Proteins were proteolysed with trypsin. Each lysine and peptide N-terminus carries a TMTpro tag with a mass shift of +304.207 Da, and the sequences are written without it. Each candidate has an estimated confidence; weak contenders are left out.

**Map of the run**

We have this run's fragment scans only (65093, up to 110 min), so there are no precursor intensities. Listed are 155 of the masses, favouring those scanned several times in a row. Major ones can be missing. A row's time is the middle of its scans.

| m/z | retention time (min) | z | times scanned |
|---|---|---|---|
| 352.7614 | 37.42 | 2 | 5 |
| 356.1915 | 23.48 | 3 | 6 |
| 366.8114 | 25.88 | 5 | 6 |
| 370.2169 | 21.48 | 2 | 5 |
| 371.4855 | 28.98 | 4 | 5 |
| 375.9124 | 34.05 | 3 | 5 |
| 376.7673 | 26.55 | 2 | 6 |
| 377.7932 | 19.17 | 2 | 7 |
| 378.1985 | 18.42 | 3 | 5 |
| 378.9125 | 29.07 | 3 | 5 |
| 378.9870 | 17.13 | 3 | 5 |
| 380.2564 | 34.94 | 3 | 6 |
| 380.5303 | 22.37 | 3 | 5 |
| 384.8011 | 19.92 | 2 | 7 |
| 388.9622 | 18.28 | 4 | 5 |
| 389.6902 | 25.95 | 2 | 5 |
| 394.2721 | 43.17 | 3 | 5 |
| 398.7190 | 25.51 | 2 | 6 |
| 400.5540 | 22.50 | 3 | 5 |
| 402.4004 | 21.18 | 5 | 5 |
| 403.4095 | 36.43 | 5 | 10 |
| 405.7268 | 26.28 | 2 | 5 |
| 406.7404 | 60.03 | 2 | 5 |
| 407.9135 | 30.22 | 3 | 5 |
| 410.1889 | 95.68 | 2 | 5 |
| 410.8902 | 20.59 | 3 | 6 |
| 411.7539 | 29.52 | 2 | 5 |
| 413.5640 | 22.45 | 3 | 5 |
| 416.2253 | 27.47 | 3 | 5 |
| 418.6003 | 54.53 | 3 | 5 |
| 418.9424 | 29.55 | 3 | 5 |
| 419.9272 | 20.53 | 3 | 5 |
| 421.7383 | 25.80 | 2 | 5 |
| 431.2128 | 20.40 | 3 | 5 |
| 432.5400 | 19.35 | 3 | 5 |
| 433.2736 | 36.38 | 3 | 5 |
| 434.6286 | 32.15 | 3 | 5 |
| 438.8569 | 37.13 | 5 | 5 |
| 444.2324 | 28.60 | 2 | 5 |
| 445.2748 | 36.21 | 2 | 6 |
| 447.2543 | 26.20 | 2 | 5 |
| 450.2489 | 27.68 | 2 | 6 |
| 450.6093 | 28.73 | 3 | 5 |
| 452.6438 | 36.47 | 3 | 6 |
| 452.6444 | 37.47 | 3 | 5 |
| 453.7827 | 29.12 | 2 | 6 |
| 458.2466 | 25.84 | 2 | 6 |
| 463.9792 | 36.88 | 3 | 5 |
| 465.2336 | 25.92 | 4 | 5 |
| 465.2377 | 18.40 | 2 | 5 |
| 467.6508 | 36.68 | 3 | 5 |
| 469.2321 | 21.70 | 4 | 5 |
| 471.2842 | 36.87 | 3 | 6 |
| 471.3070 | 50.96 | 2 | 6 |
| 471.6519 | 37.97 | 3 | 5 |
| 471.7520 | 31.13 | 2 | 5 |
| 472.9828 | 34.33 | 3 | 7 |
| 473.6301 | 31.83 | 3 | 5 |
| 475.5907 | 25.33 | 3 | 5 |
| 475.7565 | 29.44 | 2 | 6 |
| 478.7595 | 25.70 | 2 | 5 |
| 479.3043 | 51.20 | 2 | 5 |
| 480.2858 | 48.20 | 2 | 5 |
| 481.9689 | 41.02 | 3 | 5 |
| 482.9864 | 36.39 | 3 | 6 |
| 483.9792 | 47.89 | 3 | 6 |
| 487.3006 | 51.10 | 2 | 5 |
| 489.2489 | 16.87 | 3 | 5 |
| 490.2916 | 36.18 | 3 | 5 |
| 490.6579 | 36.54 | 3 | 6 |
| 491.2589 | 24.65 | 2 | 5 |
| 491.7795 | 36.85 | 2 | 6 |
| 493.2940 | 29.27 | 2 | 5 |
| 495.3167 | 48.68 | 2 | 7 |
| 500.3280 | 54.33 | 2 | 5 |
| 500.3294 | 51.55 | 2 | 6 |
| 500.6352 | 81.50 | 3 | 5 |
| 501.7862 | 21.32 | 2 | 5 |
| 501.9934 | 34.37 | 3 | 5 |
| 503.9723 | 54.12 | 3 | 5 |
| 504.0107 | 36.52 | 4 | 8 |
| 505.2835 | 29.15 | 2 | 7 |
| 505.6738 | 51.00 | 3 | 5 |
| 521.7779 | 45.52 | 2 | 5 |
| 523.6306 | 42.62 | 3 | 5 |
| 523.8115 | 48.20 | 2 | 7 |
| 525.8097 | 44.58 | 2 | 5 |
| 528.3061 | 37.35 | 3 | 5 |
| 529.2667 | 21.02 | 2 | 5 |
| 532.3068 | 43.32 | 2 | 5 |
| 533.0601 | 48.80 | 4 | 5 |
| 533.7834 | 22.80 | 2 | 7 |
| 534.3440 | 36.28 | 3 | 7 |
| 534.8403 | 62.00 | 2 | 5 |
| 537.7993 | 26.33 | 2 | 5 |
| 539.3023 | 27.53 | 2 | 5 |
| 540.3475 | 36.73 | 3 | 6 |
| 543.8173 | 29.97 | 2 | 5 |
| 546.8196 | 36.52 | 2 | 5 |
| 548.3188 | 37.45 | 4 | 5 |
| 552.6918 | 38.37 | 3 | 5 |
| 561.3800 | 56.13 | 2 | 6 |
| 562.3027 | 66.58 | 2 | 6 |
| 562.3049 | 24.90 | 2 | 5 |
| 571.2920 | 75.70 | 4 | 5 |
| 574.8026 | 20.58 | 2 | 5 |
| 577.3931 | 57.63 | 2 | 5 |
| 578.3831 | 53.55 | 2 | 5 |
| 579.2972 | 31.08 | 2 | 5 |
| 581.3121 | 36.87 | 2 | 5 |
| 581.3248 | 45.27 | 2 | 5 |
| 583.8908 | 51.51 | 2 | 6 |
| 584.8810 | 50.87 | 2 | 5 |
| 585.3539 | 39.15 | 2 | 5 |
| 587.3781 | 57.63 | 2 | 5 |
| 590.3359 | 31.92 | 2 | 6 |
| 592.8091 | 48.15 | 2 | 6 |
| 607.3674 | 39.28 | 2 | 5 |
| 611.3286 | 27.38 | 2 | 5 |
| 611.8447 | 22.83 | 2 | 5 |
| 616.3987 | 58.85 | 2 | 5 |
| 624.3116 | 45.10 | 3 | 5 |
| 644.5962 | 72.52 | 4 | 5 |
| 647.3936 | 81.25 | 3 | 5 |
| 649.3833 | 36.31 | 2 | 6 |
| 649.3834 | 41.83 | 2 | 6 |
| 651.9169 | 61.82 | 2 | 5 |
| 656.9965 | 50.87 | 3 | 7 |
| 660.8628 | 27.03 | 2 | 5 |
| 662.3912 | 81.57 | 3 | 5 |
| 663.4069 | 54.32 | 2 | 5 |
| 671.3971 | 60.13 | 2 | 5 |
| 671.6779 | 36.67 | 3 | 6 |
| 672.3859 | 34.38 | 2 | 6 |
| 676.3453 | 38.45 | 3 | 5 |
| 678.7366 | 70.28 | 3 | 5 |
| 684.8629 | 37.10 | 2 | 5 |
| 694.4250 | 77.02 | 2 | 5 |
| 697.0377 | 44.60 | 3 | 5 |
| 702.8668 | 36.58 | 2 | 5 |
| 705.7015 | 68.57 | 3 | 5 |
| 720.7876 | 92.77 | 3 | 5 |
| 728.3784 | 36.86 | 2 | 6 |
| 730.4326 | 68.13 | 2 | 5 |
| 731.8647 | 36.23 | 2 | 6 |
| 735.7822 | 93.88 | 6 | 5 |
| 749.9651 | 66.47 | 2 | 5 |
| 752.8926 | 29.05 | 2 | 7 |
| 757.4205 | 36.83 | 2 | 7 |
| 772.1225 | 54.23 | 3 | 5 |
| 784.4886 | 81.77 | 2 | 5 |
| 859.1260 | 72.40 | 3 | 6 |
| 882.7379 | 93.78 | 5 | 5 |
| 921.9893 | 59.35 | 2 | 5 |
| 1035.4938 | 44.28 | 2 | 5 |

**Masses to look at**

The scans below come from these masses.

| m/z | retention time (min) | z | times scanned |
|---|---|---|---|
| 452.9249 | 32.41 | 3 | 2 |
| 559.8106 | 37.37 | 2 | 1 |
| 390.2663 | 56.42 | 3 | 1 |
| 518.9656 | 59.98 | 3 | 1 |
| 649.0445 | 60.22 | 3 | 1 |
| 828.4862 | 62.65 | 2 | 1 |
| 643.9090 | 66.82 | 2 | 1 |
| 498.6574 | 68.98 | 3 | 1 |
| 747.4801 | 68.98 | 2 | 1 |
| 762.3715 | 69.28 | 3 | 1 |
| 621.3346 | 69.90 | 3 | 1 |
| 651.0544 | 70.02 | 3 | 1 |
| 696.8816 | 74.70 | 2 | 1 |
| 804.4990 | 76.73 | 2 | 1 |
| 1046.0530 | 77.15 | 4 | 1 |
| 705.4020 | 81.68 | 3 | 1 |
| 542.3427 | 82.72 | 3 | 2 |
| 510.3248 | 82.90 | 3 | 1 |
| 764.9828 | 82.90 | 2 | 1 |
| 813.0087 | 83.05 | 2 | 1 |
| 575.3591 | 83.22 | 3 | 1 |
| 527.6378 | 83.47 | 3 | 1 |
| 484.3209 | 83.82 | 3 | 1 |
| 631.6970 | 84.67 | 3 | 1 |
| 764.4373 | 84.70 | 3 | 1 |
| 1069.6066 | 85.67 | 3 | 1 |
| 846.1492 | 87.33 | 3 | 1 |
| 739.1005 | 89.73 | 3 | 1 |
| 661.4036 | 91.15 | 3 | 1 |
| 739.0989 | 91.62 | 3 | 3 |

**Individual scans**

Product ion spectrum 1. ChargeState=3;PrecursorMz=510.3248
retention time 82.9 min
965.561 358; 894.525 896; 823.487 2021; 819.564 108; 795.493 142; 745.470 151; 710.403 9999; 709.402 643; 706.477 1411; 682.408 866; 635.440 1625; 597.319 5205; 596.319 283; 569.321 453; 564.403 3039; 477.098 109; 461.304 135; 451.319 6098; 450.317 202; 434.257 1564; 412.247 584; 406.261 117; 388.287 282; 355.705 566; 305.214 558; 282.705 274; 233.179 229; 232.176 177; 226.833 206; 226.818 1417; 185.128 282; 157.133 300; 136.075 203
Assignments: 710.403 b3 | 451.319 y1 | 597.319 b2 | 564.403 y2 | 823.487 b4 | 635.440 y3 | 434.257 b1 | 706.477 y4 | 894.525 b5 | 682.408 a3 | 305.214 tag ion | 569.321 a2 | 965.561 b6 | 157.133 internal IA-CO | 185.128 internal IA | 282.705 y2^2 | 136.075 imm. Y | 795.493 a4 | 406.261 a1 | 819.564 y5
Interpretation: EYLIAALK - 99%

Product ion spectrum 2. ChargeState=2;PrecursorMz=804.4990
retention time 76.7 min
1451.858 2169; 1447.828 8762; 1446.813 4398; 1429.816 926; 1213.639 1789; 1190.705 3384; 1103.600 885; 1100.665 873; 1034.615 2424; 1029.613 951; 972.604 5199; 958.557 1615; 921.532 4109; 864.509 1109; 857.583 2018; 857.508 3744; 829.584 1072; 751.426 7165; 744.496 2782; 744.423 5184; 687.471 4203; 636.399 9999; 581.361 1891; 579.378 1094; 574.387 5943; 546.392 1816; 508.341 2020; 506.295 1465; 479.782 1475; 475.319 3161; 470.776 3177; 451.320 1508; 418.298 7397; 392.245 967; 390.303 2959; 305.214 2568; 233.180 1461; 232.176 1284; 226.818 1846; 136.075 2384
Assignments: 636.399 y4 | 418.298 b1 | 751.426 y5 | 574.387 b3 | 972.604 b7 | 687.471 b4 | 921.532 y7 | 1190.705 y10 | 475.319 b2 | 390.303 a1 | 744.496 b5 | 305.214 tag ion | 1034.615 y8 | 508.341 y2 | 857.583 b6 | 546.392 a3 | 451.320 y1 | 864.509 y6 | 579.378 y3 | 829.584 a6 | 1100.665 b9
Interpretation: IGVLGLN[Deamidated]GAGK - 99%

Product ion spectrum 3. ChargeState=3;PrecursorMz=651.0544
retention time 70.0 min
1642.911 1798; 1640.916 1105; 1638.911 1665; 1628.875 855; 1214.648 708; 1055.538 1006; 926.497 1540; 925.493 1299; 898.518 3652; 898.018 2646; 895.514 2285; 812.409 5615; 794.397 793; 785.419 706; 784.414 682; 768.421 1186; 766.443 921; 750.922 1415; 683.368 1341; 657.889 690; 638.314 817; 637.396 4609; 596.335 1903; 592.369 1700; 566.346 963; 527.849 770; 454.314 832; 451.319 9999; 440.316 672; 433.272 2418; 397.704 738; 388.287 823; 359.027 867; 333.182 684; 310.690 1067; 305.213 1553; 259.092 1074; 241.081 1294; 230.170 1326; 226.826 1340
Assignments: 451.319 y1 | 592.369 b5^2 | 305.213 tag ion | 750.922 b8^2 | 768.421 y4 | 566.346 y2 | 454.314 b3^2 | 527.849 b4^2 | 1214.648 y8 | 657.889 b6^2
Interpretation: KGLFEMADK - 99%
Likely also present: QYSELEEEWK (3+, m/z 650.34): 596.335 b2 | 637.396 y2 | 683.368 b3 | 766.443 y3 | 812.409 b4 | 925.493 b5

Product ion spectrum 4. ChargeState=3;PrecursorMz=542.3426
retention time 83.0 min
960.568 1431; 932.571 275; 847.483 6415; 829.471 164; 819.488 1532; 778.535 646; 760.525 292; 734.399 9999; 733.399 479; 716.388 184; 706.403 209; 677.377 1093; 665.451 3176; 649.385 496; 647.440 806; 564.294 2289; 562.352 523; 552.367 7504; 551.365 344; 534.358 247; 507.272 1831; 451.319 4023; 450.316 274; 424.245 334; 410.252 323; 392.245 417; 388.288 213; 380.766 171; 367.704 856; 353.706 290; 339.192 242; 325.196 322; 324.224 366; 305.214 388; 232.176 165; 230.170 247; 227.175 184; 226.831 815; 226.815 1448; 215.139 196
Assignments: 734.399 b5 | 552.367 y2 | 847.483 b6 | 451.319 y1 | 665.451 y3 | 564.294 b3 | 507.272 b2 | 819.488 a6 | 960.568 b7 | 677.377 b4 | 647.440 y3-H2O | 778.535 y4 | 649.385 a4 | 392.245 b1 | 305.214 tag ion | 324.224 y3-H2O^2 | 551.365 y8-NH3^2 | 760.525 y4-H2O | 932.571 a7 | 534.358 y2-H2O | 706.403 a5 | 215.139 internal LT | 227.175 internal LL | 716.388 b5-H2O | 380.766 y4-H2O^2 | 829.471 b6-H2O
Interpretation: SN[Deamidated]GIGLLLTK - 99%

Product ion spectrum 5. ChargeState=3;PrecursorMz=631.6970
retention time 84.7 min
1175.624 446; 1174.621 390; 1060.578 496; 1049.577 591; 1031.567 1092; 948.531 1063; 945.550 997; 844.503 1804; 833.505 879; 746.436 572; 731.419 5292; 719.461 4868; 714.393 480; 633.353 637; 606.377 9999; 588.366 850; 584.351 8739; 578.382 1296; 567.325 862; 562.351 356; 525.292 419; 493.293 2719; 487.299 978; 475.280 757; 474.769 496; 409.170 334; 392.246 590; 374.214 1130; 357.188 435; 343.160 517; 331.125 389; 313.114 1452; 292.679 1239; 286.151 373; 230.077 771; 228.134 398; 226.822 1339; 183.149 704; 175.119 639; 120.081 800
Assignments: 606.377 b3 | 584.351 y5 | 731.419 y6 | 719.461 b4 | 493.293 b2 | 844.503 y7 | 313.114 internal NDT-H2O | 578.382 a3 | 292.679 y5^2 | 374.214 y3 | 1031.567 b7-H2O | 948.531 b6 | 945.550 y8 | 487.299 y4 | 833.505 b5 | 567.325 y5-NH3 | 588.366 b3-H2O | 120.081 imm. F | 230.077 internal ND | 475.280 b2-H2O | 175.119 y1 | 1049.577 b7 | 392.246 b1 | 343.160 internal IND | 1060.578 y9 | 714.393 y6-NH3 | 1175.624 y10 iso1 | 357.188 y3-NH3 | 228.134 internal IN | 1174.621 y10 | 331.125 internal NDT | 286.151 y2-NH3
Interpretation: STLINDTLFPIAQR - 99%

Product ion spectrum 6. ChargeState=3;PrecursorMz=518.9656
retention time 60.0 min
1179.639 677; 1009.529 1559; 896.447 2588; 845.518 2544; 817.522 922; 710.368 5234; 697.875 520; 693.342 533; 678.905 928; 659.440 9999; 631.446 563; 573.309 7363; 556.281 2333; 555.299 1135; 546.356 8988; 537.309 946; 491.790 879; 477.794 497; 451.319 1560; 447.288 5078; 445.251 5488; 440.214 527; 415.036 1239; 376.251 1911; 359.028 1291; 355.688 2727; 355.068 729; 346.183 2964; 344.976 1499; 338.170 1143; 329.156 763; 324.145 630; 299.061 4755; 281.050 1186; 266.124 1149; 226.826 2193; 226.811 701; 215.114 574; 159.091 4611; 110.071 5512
Assignments: 659.440 b4 | 546.356 b3 | 573.309 y6 | 110.071 imm. H | 445.251 y5 | 710.368 y7 | 447.288 b2 | 159.091 imm. W | 346.183 y4 | 355.688 y7^2 | 896.447 y8 | 845.518 b5 | 556.281 y6-NH3 | 376.251 b1 | 1009.529 y9 | 266.124 internal HQ | 817.522 a5 | 491.790 b6^2 | 329.156 y4-NH3 | 1179.639 y11 | 324.145 internal WH | 215.114 y2-NH3 | 631.446 a4 | 693.342 y7-NH3 | 440.214 y8-NH3^2
Interpretation: AAVLWHQVGGGR - 99%

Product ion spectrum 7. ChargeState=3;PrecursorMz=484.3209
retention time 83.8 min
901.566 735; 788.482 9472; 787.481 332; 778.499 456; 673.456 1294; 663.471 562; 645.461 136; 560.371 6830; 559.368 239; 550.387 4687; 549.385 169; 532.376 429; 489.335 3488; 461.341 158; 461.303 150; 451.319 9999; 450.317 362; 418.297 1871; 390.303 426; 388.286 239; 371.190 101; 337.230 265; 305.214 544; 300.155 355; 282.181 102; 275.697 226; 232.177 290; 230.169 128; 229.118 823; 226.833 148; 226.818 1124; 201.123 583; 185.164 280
Assignments: 451.319 y1 | 788.482 b5 | 560.371 b3 | 550.387 y2 | 489.335 b2 | 418.297 b1 | 673.456 b4 | 229.118 internal LD | 901.566 b6 | 201.123 internal LD-CO | 663.471 y3 | 305.214 tag ion | 778.499 y4 | 532.376 a3 | 390.303 a1 | 300.155 internal ALD | 275.697 y2^2 | 461.341 a2 | 645.461 y3-H2O | 371.190 internal AALD
Interpretation: LAALDLVK - 99%

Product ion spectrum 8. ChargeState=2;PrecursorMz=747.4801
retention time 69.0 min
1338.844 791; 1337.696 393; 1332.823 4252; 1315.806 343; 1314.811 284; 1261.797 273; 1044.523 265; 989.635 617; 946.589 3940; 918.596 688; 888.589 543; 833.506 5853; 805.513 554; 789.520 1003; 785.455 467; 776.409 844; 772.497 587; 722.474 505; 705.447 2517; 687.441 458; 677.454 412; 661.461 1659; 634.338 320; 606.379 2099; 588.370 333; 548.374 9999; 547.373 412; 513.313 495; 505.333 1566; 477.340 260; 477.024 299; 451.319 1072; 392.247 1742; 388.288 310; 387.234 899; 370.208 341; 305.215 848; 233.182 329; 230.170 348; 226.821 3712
Assignments: 548.374 y2 | 833.506 b5 | 946.589 b6 | 705.447 b4 | 606.379 b3 | 392.247 b1 | 661.461 y3 | 505.333 b2 | 451.319 y1 | 789.520 y4 | 305.215 tag ion | 918.596 a6 | 989.635 y6 | 772.497 y4-NH3 | 805.513 a5 | 888.589 y5 | 687.441 b4-H2O | 677.454 a4 | 588.370 b3-H2O | 477.340 a2
Interpretation: SITVQLPK - 99%

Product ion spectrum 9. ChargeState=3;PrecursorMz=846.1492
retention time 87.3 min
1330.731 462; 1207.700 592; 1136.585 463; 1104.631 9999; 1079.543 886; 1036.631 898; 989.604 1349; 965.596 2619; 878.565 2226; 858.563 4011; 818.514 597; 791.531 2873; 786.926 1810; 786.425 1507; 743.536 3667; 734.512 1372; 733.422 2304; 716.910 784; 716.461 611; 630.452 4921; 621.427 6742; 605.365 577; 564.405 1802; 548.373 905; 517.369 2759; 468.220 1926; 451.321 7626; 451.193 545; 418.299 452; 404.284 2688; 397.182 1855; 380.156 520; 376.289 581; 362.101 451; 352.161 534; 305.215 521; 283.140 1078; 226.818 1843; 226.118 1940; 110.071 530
Assignments: 1104.631 b7 | 451.321 y1 | 621.427 y3 | 630.452 b3 | 858.563 b5 | 743.536 b4 | 791.531 y5 | 517.369 b2 | 404.284 b1 | 965.596 y7 | 878.565 y6 | 226.118 internal PQ | 468.220 internal PQGNA | 397.182 internal PQGN | 564.405 y2 | 734.512 y4 | 989.604 b6 | 283.140 internal PQG | 1036.631 y8 | 716.910 y12^2 | 1207.700 y10 | 376.289 a1 | 305.215 tag ion | 362.101 internal DMD
Interpretation: VLLIDMDPQGNASSGLGIK - 99%

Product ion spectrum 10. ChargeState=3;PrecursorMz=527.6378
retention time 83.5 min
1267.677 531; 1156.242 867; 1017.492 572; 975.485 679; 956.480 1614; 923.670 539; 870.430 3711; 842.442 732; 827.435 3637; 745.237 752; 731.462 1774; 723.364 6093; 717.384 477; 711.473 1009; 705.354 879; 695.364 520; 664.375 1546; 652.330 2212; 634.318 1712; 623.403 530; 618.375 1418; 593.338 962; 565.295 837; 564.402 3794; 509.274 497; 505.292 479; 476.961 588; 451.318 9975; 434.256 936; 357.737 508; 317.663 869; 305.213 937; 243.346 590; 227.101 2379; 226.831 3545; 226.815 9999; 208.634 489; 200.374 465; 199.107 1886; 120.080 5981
Assignments: 451.318 y1 | 723.364 b4 | 120.080 imm. F | 564.402 y2 | 870.430 b5 | 652.330 b3 | 634.318 b3-H2O | 711.473 y3 | 305.213 tag ion | 434.256 b1 | 705.354 b4-H2O | 565.295 b2 | 842.442 a5 | 1017.492 b6 | 695.364 a4
Interpretation: EMSAFFIK - 99%

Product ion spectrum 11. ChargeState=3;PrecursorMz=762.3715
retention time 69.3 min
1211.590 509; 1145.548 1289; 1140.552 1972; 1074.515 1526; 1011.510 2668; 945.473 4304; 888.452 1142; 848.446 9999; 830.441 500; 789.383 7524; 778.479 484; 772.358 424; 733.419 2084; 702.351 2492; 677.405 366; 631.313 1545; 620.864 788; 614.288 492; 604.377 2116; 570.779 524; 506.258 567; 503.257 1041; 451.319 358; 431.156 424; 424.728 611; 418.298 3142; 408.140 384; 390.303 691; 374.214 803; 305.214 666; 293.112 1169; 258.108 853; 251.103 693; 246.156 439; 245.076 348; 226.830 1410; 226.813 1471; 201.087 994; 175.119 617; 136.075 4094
Assignments: 848.446 b4 | 789.383 y7 | 945.473 y9 | 136.075 imm. Y | 418.298 b1 | 1011.510 b5 | 702.351 y6 | 604.377 b2 | 733.419 b3 | 1140.552 b6 | 631.313 y5 | 1074.515 y10 | 1145.548 y11 | 293.112 internal YE | 888.452 y8 | 503.257 y4 | 201.087 internal EA | 258.108 internal QE | 374.214 y3 | 390.303 a1 | 305.214 tag ion | 175.119 y1 | 1211.590 b7 | 830.441 b4-H2O | 614.288 y5-NH3 | 246.156 y2 | 431.156 internal WED | 772.358 y7-NH3 | 408.140 internal EDY | 245.076 internal ED
Interpretation: IWEDYEAEGVSAQEQAR - 99%

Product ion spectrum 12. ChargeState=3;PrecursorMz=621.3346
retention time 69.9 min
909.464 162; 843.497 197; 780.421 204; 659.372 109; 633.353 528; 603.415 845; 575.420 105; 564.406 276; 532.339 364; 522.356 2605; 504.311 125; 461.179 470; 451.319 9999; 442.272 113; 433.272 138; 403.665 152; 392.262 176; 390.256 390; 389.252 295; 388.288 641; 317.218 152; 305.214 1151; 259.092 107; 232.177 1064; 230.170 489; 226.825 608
Assignments: 451.319 y1 | 305.214 tag ion | 633.353 b3 | 564.406 y2 | 780.421 b4 | 909.464 b5 | 433.272 b1 | 504.311 b2 | 259.092 internal Q[Deamidated]E
Interpretation: QAEFQ[Deamidated]EEMLK - 98%

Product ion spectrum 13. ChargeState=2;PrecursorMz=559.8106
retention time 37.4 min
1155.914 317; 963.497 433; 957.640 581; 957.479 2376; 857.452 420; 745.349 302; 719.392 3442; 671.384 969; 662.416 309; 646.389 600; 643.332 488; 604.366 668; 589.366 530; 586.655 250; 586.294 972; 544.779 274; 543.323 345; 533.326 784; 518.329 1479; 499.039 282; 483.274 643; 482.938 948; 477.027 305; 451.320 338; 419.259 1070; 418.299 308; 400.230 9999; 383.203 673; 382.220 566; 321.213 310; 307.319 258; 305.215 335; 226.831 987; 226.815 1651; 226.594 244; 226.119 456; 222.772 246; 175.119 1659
Assignments: 400.230 y3 | 719.392 b4 | 175.119 y1 | 586.294 y5 | 533.326 b2 | 383.203 y3-NH3 | 604.366 b3 | 382.220 y3-H2O | 226.119 internal PQ | 305.215 tag ion | 418.299 b1
Interpretation: IDADPQR - 65% or anything else - 35%

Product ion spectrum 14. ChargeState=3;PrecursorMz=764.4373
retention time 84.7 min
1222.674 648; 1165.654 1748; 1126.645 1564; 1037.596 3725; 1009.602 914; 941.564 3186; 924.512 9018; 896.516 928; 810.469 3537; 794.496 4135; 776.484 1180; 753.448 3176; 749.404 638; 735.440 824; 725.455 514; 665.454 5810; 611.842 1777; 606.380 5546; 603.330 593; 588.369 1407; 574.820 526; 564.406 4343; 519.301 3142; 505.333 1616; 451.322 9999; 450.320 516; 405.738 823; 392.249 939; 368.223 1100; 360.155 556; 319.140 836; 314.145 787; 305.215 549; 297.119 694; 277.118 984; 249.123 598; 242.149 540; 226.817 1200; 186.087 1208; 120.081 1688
Assignments: 451.322 y1 | 924.512 b6 | 665.454 y3 | 606.380 b3 | 564.406 y2 | 794.496 y4 | 1037.596 b7 | 810.469 b5 | 941.564 y5 | 753.448 b4 | 1165.654 b8 | 120.081 imm. F | 505.333 b2 | 1126.645 y7 | 588.369 b3-H2O | 186.087 internal QG | 776.484 y4-H2O | 277.118 internal FE | 392.249 b1 | 896.516 a6 | 1009.602 a7 | 319.140 internal FGN | 735.440 b4-H2O | 314.145 internal QGQ | 1222.674 b9 | 249.123 internal TF | 305.215 tag ion | 242.149 internal LQ | 725.455 a4
Interpretation: SLTFGNLQGQFETLK - 99%

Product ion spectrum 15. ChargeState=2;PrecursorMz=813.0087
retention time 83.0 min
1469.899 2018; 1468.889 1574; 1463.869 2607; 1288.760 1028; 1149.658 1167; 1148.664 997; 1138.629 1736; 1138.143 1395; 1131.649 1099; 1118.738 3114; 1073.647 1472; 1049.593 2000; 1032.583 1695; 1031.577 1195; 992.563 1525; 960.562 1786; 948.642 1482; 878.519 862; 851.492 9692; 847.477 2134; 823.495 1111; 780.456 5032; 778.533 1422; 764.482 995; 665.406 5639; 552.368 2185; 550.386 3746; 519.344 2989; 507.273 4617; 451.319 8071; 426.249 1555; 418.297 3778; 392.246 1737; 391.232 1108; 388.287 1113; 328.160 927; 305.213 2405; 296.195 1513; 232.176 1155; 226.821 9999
The same neutral mass as scan 4, at another charge and at about the same time. Shared peaks include that scan's b1, b2, b6, b7, y1, y2 and y4.
Assignments: 451.319 y1 | 507.273 b2 | 1118.738 y8 | 305.213 tag ion | 552.368 y2 | 847.477 b6 | 960.562 b7 | 392.246 b1 | 948.642 y6 | 1073.647 b8 | 778.533 y4
Interpretation: SN[Deamidated]GIGLLLTK - 99%

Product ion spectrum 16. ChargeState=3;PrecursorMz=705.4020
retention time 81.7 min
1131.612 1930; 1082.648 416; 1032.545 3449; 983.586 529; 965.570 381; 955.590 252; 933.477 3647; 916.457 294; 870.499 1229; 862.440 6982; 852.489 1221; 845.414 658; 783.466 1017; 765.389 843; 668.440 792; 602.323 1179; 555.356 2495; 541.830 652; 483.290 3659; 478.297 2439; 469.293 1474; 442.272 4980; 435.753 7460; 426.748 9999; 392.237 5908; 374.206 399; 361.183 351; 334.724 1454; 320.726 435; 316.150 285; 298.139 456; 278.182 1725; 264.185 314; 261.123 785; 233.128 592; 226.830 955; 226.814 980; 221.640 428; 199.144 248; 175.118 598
Assignments: 426.748 b5-H2O^2 | 435.753 b5^2 | 862.440 y7 | 392.237 b4^2 | 442.272 b1 | 483.290 b6-H2O^2 | 933.477 y8 | 1032.545 y9 | 555.356 b2 | 1131.612 y10 | 278.182 b2^2 | 334.724 b3^2 | 870.499 b5 | 852.489 b5-H2O | 602.323 y5 | 783.466 b4 | 765.389 y6 | 668.440 b3 | 261.123 internal PY | 845.414 y7-NH3 | 541.830 b7^2 | 175.118 y1 | 233.128 internal PY-CO | 983.586 b6 | 298.139 internal LDS-H2O | 221.640 b1^2 | 1082.648 b7 | 374.206 internal PYL | 965.570 b6-H2O | 361.183 y3 | 916.457 y8-NH3 | 316.150 internal LDS | 955.590 a6 | 199.144 internal VV
Interpretation: HILDSIVVAPYLQGER - 99%

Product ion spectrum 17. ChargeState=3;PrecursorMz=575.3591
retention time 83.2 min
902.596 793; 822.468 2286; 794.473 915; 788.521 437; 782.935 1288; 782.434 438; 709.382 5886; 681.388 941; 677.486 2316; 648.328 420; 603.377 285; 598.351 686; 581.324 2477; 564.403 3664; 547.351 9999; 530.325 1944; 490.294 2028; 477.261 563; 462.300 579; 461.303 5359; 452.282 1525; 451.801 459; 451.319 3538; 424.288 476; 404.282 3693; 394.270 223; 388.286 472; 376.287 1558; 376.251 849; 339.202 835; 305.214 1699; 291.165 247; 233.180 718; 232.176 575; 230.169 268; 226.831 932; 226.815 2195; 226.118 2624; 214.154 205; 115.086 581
Assignments: 709.382 b3 | 564.403 y2 | 451.319 y1 | 581.324 b2 | 677.486 y3 | 822.468 b4 | 305.214 tag ion | 452.282 b1 | 681.388 a3 | 794.473 a4 | 339.202 internal QIP | 902.596 y5 | 424.288 a1 | 451.801 y5^2 | 788.521 y4-NH3
Interpretation: FEQIPQILK - 99%

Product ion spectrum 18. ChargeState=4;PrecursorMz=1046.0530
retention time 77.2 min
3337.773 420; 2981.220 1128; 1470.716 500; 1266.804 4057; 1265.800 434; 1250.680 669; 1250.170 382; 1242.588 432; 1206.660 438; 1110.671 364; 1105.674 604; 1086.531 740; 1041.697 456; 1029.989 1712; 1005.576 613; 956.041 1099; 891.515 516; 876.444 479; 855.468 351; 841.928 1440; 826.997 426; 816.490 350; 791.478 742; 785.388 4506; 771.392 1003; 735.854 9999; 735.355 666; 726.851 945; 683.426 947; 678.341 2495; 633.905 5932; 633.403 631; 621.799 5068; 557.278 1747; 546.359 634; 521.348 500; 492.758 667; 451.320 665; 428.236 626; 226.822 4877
Assignments: 735.854 b11^2 | 633.905 y6^2 | 621.799 b9^2 | 785.388 b12^2 | 1266.804 y6 | 678.341 b10^2 | 557.278 b8^2 | 1029.989 b17^2 | 841.928 b13^2 | 956.041 y12^2 | 683.426 b4 | 726.851 b11-H2O^2 | 791.478 y9^2 | 1086.531 b18^2 | 1250.680 y18^2 iso1 | 492.758 b7^2 | 451.320 y1 | 546.359 b3 | 428.236 b6^2 | 1005.576 y13^2 | 891.515 y11^2 | 521.348 y4^2 | 1470.716 b11 | 876.444 b14-H2O^2 | 1041.697 y4 | 1206.660 y17^2 | 1242.588 b9 | 826.997 y10^2 | 1250.170 y18^2 | 855.468 b6 | 816.490 internal PQGTK
Interpretation: GIAHGDEEEIDVISSSDLVEEASEVPQGTKK - 99%

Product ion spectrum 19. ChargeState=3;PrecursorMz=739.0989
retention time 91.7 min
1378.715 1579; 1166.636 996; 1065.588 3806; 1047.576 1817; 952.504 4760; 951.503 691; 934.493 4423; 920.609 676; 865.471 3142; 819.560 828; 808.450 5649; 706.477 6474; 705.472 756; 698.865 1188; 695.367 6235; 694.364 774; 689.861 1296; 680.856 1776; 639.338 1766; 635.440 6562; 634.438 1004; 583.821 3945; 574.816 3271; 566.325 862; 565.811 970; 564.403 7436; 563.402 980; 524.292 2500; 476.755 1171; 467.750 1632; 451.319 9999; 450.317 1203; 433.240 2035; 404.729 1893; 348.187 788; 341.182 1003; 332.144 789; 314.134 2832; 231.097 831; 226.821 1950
Assignments: 451.319 y1 | 564.403 y2 | 635.440 y3 | 706.477 y4 | 695.367 b3 | 808.450 b4 | 952.504 b6 | 934.493 b6-H2O | 1065.588 b7 | 865.471 b5 | 314.134 internal TET-H2O | 1047.576 b7-H2O | 1378.715 b10-H2O | 1166.636 b8 | 566.325 b2 | 231.097 internal TE | 819.560 y5 | 332.144 internal TET | 920.609 y6
Interpretation: FNQ[Deamidated]IGSLTETLAAIK - 90% or FN[Deamidated]QIGSLTETLAAIK - 10%
The peaks do not settle the modification site.

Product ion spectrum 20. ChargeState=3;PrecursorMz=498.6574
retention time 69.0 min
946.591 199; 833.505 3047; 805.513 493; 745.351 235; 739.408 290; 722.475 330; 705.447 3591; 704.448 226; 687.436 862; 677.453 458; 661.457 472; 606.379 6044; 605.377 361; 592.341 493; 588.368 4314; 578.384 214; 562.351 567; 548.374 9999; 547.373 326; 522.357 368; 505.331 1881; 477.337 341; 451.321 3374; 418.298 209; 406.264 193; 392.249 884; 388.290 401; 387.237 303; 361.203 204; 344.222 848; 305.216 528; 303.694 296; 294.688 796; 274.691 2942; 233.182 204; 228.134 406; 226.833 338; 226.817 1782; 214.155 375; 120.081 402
The same neutral mass as scan 8, at another charge and at about the same time. Recurring here: that scan's b2, b3, b4, b5, b6, y1, y2 and y3.
Assignments: 548.374 y2 | 606.379 b3 | 588.368 b3-H2O | 705.447 b4 | 451.321 y1 | 833.505 b5 | 274.691 y2^2 | 505.331 b2 | 392.249 b1 | 687.436 b4-H2O | 305.216 tag ion | 805.513 a5 | 661.457 y3 | 677.453 a4 | 228.134 internal VQ | 477.337 a2 | 578.384 a3 | 946.591 b6
Interpretation: SITVQLPK - 99%

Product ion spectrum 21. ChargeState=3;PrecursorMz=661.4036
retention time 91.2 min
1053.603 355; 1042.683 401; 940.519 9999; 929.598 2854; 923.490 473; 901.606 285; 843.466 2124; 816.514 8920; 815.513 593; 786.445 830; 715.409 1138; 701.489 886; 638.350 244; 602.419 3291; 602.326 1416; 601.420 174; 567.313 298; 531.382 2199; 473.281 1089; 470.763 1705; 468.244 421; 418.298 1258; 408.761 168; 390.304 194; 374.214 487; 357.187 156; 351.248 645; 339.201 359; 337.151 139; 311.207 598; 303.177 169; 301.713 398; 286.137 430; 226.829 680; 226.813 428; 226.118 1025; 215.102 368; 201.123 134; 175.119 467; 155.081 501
Assignments: 940.519 y9 | 816.514 b5 | 602.419 b3 | 929.598 b6 | 531.382 b2 | 843.466 y8 | 470.763 y9^2 | 602.326 y5 | 418.298 b1 | 715.409 y6 | 473.281 y4 | 226.118 internal PGA | 701.489 b4 | 786.445 y7 | 155.081 internal PG | 374.214 y3 | 923.490 y9-NH3 | 175.119 y1 | 286.137 internal AVD | 468.244 internal PGAIE | 1042.683 b7 | 215.102 internal VD | 339.201 internal LPGA | 1053.603 y10 | 567.313 internal PGAIEV | 901.606 a6 | 390.304 a1 | 303.177 y2 | 357.187 y3-NH3
Interpretation: LIAVDLLPGAIEVAQR - 99%

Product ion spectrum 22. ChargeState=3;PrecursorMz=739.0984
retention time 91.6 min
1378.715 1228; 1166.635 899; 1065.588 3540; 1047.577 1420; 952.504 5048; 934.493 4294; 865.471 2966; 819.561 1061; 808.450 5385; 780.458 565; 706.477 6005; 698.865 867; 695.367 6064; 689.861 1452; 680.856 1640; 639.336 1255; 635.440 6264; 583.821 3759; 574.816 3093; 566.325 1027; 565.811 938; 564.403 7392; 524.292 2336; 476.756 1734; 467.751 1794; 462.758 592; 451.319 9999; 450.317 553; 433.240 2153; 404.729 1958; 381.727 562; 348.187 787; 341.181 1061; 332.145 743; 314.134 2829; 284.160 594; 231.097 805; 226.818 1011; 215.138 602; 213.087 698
The same precursor as scan 19 and at about the same time. Shared peaks include scan 19's b6, b7, b8, y1, y2, y3, y4 and y5.
Assignments: 451.319 y1 | 564.403 y2 | 635.440 y3 | 695.367 b3 | 706.477 y4 | 808.450 b4 | 952.504 b6 | 934.493 b6-H2O | 1065.588 b7 | 865.471 b5 | 314.134 internal TET-H2O | 1047.577 b7-H2O | 1378.715 b10-H2O | 819.561 y5 | 566.325 b2 | 1166.635 b8 | 231.097 internal TE | 332.145 internal TET | 213.087 internal TE-H2O | 215.138 internal LT | 780.458 a4
Interpretation: FNQ[Deamidated]IGSLTETLAAIK - 85% or FN[Deamidated]QIGSLTETLAAIK - 10%
The peaks do not settle the modification site.

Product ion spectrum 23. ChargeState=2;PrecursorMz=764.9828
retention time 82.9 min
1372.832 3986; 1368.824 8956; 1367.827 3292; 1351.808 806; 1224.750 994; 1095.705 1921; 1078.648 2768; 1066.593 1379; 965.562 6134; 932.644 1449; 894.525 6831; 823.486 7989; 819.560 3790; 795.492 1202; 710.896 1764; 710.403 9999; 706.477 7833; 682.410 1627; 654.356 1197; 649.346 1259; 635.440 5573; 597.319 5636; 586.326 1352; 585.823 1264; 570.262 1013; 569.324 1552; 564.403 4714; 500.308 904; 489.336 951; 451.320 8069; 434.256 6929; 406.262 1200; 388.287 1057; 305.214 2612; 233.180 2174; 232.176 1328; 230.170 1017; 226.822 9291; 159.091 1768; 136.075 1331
Same neutral mass as scan 1, at another charge and at about the same time. Shared peaks include scan 1's b4, b5, b6, y1, y2, y3, y4 and y5.
Assignments: 710.403 b3 | 451.320 y1 | 823.486 b4 | 706.477 y4 | 434.256 b1 | 894.525 b5 | 965.562 b6 | 597.319 b2 | 635.440 y3 | 564.403 y2 | 819.560 y5 | 1078.648 b7 | 305.214 tag ion | 1095.705 y7 | 682.410 a3 | 569.324 a2 | 932.644 y6 | 136.075 imm. Y | 795.492 a4 | 406.262 a1
Interpretation: EYLIAALK - 99%

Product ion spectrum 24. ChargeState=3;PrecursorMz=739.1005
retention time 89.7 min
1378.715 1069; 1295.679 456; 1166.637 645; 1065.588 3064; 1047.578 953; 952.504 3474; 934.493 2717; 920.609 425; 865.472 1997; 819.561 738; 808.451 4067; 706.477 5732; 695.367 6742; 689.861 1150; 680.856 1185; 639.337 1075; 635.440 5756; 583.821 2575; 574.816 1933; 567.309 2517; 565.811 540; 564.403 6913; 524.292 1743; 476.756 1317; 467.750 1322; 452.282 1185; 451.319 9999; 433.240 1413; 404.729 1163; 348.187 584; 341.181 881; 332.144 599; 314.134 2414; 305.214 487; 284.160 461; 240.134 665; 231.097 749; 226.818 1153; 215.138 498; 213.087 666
Same precursor as scan 19, but 2 min earlier. A modification may sit on another residue here, which would move the fragments between the two sites. The peaks in common include scan 19's b7, b8, y1, y2, y3, y4, y5 and y6.
Assignments: 451.319 y1 | 564.403 y2 | 695.367 b3 | 635.440 y3 | 706.477 y4 | 808.451 b4 | 952.504 b6 | 1065.588 b7 | 934.493 b6-H2O | 567.309 b2 | 314.134 internal TET-H2O | 865.472 b5 | 452.282 b1 | 1378.715 b10-H2O | 1047.578 b7-H2O | 231.097 internal TE | 819.561 y5 | 213.087 internal TE-H2O | 1166.637 b8 | 332.144 internal TET | 215.138 internal LT | 305.214 tag ion | 1295.679 b9 | 920.609 y6
Interpretation: FN[Deamidated]QIGSLTETLAAIK - 98%

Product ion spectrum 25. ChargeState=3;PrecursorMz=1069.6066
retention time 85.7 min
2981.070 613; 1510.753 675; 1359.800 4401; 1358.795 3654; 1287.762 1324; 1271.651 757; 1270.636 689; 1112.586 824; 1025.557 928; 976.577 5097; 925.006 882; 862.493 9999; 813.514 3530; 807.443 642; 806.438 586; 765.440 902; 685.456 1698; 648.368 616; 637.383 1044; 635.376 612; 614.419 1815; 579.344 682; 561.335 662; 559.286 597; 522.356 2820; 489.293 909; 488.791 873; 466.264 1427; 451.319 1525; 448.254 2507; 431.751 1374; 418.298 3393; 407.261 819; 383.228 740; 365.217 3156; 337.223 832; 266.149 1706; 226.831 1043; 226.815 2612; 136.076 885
Assignments: 862.493 y6 | 976.577 b6 | 1359.800 b10 iso1 | 1358.795 b10 | 813.514 b5 | 418.298 b1 | 365.217 internal PPAV | 522.356 y2 | 614.419 b3 | 266.149 internal APP | 685.456 b4 | 451.319 y1 | 466.264 internal PPAVT | 431.751 y6^2 | 1287.762 b9 | 637.383 y3 | 1025.557 y7 | 765.440 y5 | 136.076 imm. Y | 925.006 y16^2 | 1112.586 y8 | 383.228 y5^2 | 559.286 internal PVAQY
Interpretation: LPVAQYPTIAPPAVTISASYPGADAK - 99%

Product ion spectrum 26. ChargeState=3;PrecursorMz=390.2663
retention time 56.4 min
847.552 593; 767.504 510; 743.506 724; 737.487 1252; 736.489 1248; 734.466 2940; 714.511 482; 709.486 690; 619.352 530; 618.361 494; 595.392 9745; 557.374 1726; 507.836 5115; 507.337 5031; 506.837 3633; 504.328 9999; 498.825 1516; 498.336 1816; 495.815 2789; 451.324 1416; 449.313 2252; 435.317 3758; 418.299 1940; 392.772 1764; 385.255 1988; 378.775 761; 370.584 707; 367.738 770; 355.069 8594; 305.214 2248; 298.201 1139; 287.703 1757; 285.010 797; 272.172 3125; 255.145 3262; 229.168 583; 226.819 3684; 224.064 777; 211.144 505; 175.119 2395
Assignments: 595.392 y5 | 255.145 y2-NH3 | 272.172 y2 | 734.466 y6-NH3 | 175.119 y1 | 449.313 b5^2 | 305.214 tag ion | 385.255 y3 | 418.299 b1 | 498.336 y4 | 392.772 b4^2 | 287.703 b2^2 | 557.374 b2-NH3 | 298.201 y5^2 | 367.738 y6-NH3^2 | 767.504 b4-NH3
Interpretation: IRPLLPR - 95%

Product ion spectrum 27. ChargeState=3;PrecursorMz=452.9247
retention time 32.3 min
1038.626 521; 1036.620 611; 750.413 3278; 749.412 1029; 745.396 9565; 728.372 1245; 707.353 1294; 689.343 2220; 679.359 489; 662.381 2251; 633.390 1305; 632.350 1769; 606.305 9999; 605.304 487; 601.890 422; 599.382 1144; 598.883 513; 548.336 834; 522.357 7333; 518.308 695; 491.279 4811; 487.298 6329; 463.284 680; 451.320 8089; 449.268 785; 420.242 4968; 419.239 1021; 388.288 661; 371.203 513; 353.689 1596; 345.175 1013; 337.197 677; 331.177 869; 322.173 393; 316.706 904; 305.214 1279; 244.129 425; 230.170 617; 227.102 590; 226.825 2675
Assignments: 606.305 b3 | 451.320 y1 | 522.357 y2 | 420.242 b1 | 491.279 b2 | 689.343 b4-H2O | 633.390 y3-NH3 | 707.353 b4 | 305.214 tag ion | 463.284 a2 | 679.359 a4
Interpretation: DADTQAK - 99%

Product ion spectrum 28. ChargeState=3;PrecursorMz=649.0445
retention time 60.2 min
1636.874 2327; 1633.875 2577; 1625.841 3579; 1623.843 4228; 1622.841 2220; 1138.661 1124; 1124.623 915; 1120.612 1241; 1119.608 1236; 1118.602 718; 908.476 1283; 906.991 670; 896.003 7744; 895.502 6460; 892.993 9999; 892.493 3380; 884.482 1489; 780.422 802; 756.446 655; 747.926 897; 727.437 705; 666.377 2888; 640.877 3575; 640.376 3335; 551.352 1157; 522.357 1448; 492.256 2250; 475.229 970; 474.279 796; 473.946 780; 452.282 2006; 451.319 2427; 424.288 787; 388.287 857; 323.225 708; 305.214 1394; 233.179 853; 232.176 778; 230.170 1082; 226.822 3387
Assignments: 640.877 y8^2 iso1 | 640.376 y8^2 | 666.377 b3 | 492.256 y4 | 452.282 b1 | 305.214 tag ion | 908.476 b5 | 551.352 b2 | 475.229 y4-NH3 | 780.422 b4 | 424.288 a1 | 727.437 b7^2
Interpretation: FVDNQLKGPYR - 99%

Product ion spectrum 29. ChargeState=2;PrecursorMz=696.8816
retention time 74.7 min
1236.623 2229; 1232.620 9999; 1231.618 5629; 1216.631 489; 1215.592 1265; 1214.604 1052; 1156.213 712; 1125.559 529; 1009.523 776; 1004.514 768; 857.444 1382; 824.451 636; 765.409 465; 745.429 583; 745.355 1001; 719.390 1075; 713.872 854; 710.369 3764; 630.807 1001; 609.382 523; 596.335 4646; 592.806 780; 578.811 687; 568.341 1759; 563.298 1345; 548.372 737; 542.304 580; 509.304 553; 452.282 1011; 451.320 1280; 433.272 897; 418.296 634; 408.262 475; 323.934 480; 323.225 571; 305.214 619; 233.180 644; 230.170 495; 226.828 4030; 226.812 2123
Assignments: 596.335 b2 | 568.341 a2 | 857.444 b4 | 433.272 b1 | 1004.514 b5 | 305.214 tag ion
Interpretation: QYNFFLTR - 98%

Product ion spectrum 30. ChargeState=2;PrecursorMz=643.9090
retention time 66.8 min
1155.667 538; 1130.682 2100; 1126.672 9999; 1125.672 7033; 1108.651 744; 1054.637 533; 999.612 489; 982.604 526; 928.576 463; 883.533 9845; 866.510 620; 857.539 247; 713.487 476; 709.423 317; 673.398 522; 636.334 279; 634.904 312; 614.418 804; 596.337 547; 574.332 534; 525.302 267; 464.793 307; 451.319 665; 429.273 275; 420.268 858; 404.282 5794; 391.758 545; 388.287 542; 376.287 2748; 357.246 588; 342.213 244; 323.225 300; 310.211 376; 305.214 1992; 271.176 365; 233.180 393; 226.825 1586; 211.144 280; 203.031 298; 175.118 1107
Assignments: 883.533 y9 | 404.282 b1 | 376.287 a1 | 305.214 tag ion | 175.118 y1 | 614.418 b3 | 866.510 y9-NH3 | 574.332 y6 | 673.398 y7 | 999.612 b8 | 713.487 b4 | 928.576 b7 | 310.211 internal PLV | 271.176 y2-NH3 | 634.904 precursor-H2O^2 | 211.144 internal PL | 525.302 internal PLVSGA | 857.539 b6 | 342.213 y3-NH3
Interpretation: VPLVSGAAIR - 99%

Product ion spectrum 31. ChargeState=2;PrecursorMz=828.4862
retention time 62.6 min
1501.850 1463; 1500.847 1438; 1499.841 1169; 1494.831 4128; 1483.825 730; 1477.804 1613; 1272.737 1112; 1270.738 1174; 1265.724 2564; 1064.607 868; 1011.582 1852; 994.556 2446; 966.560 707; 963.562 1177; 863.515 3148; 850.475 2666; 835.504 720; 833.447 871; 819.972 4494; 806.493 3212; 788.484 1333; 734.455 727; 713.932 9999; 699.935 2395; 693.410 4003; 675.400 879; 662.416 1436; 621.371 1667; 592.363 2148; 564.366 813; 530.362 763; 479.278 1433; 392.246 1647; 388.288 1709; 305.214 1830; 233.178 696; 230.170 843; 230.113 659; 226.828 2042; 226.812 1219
Assignments: 713.932 b8^2 | 819.972 precursor-NH3^2 | 693.410 b4 | 806.493 b5 | 863.515 b6 | 850.475 y5 | 994.556 b7 | 592.363 b3 | 305.214 tag ion | 621.371 internal GMK | 392.246 b1 | 662.416 y3 | 479.278 b2 | 788.484 b5-H2O | 963.562 y6 | 675.400 b4-H2O | 833.447 y5-NH3 | 1064.607 y7 | 564.366 a3 | 530.362 internal KP | 734.455 internal IGMK | 966.560 a7 | 230.113 y2
Interpretation: SSLTIGMKPN - 99%

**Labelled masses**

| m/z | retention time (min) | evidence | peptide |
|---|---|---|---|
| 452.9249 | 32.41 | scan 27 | DADTQAK |
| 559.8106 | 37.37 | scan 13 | IDADPQR (uncertain) |
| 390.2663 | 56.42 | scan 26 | IRPLLPR |
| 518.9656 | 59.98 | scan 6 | AAVLWHQVGGGR |
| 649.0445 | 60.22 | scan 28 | FVDNQLKGPYR |
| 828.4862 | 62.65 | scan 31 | SSLTIGMKPN |
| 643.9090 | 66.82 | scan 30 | VPLVSGAAIR |
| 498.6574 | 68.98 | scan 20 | SITVQLPK |
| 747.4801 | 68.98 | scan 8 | SITVQLPK |
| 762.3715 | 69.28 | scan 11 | IWEDYEAEGVSAQEQAR |
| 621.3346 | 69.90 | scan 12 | QAEFQ[Deamidated]EEMLK |
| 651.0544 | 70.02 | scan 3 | KGLFEMADK |
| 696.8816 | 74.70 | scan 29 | QYNFFLTR |
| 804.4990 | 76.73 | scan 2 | IGVLGLN[Deamidated]GAGK |
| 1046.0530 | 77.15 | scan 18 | GIAHGDEEEIDVISSSDLVEEASEVPQGTKK |
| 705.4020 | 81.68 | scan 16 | HILDSIVVAPYLQGER |
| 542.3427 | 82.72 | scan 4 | SN[Deamidated]GIGLLLTK |
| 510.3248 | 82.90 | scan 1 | EYLIAALK |
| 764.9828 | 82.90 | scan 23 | EYLIAALK |
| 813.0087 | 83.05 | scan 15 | SN[Deamidated]GIGLLLTK |
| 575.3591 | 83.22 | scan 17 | FEQIPQILK |
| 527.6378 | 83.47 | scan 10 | EMSAFFIK |
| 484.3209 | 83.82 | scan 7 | LAALDLVK |
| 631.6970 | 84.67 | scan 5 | STLINDTLFPIAQR |
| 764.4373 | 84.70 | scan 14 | SLTFGNLQGQFETLK |
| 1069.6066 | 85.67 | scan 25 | LPVAQYPTIAPPAVTISASYPGADAK |
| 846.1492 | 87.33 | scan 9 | VLLIDMDPQGNASSGLGIK |
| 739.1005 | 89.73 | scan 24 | FN[Deamidated]QIGSLTETLAAIK |
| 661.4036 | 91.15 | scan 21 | LIAVDLLPGAIEVAQR |
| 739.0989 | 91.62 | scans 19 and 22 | FNQ[Deamidated]IGSLTETLAAIK (site uncertain) |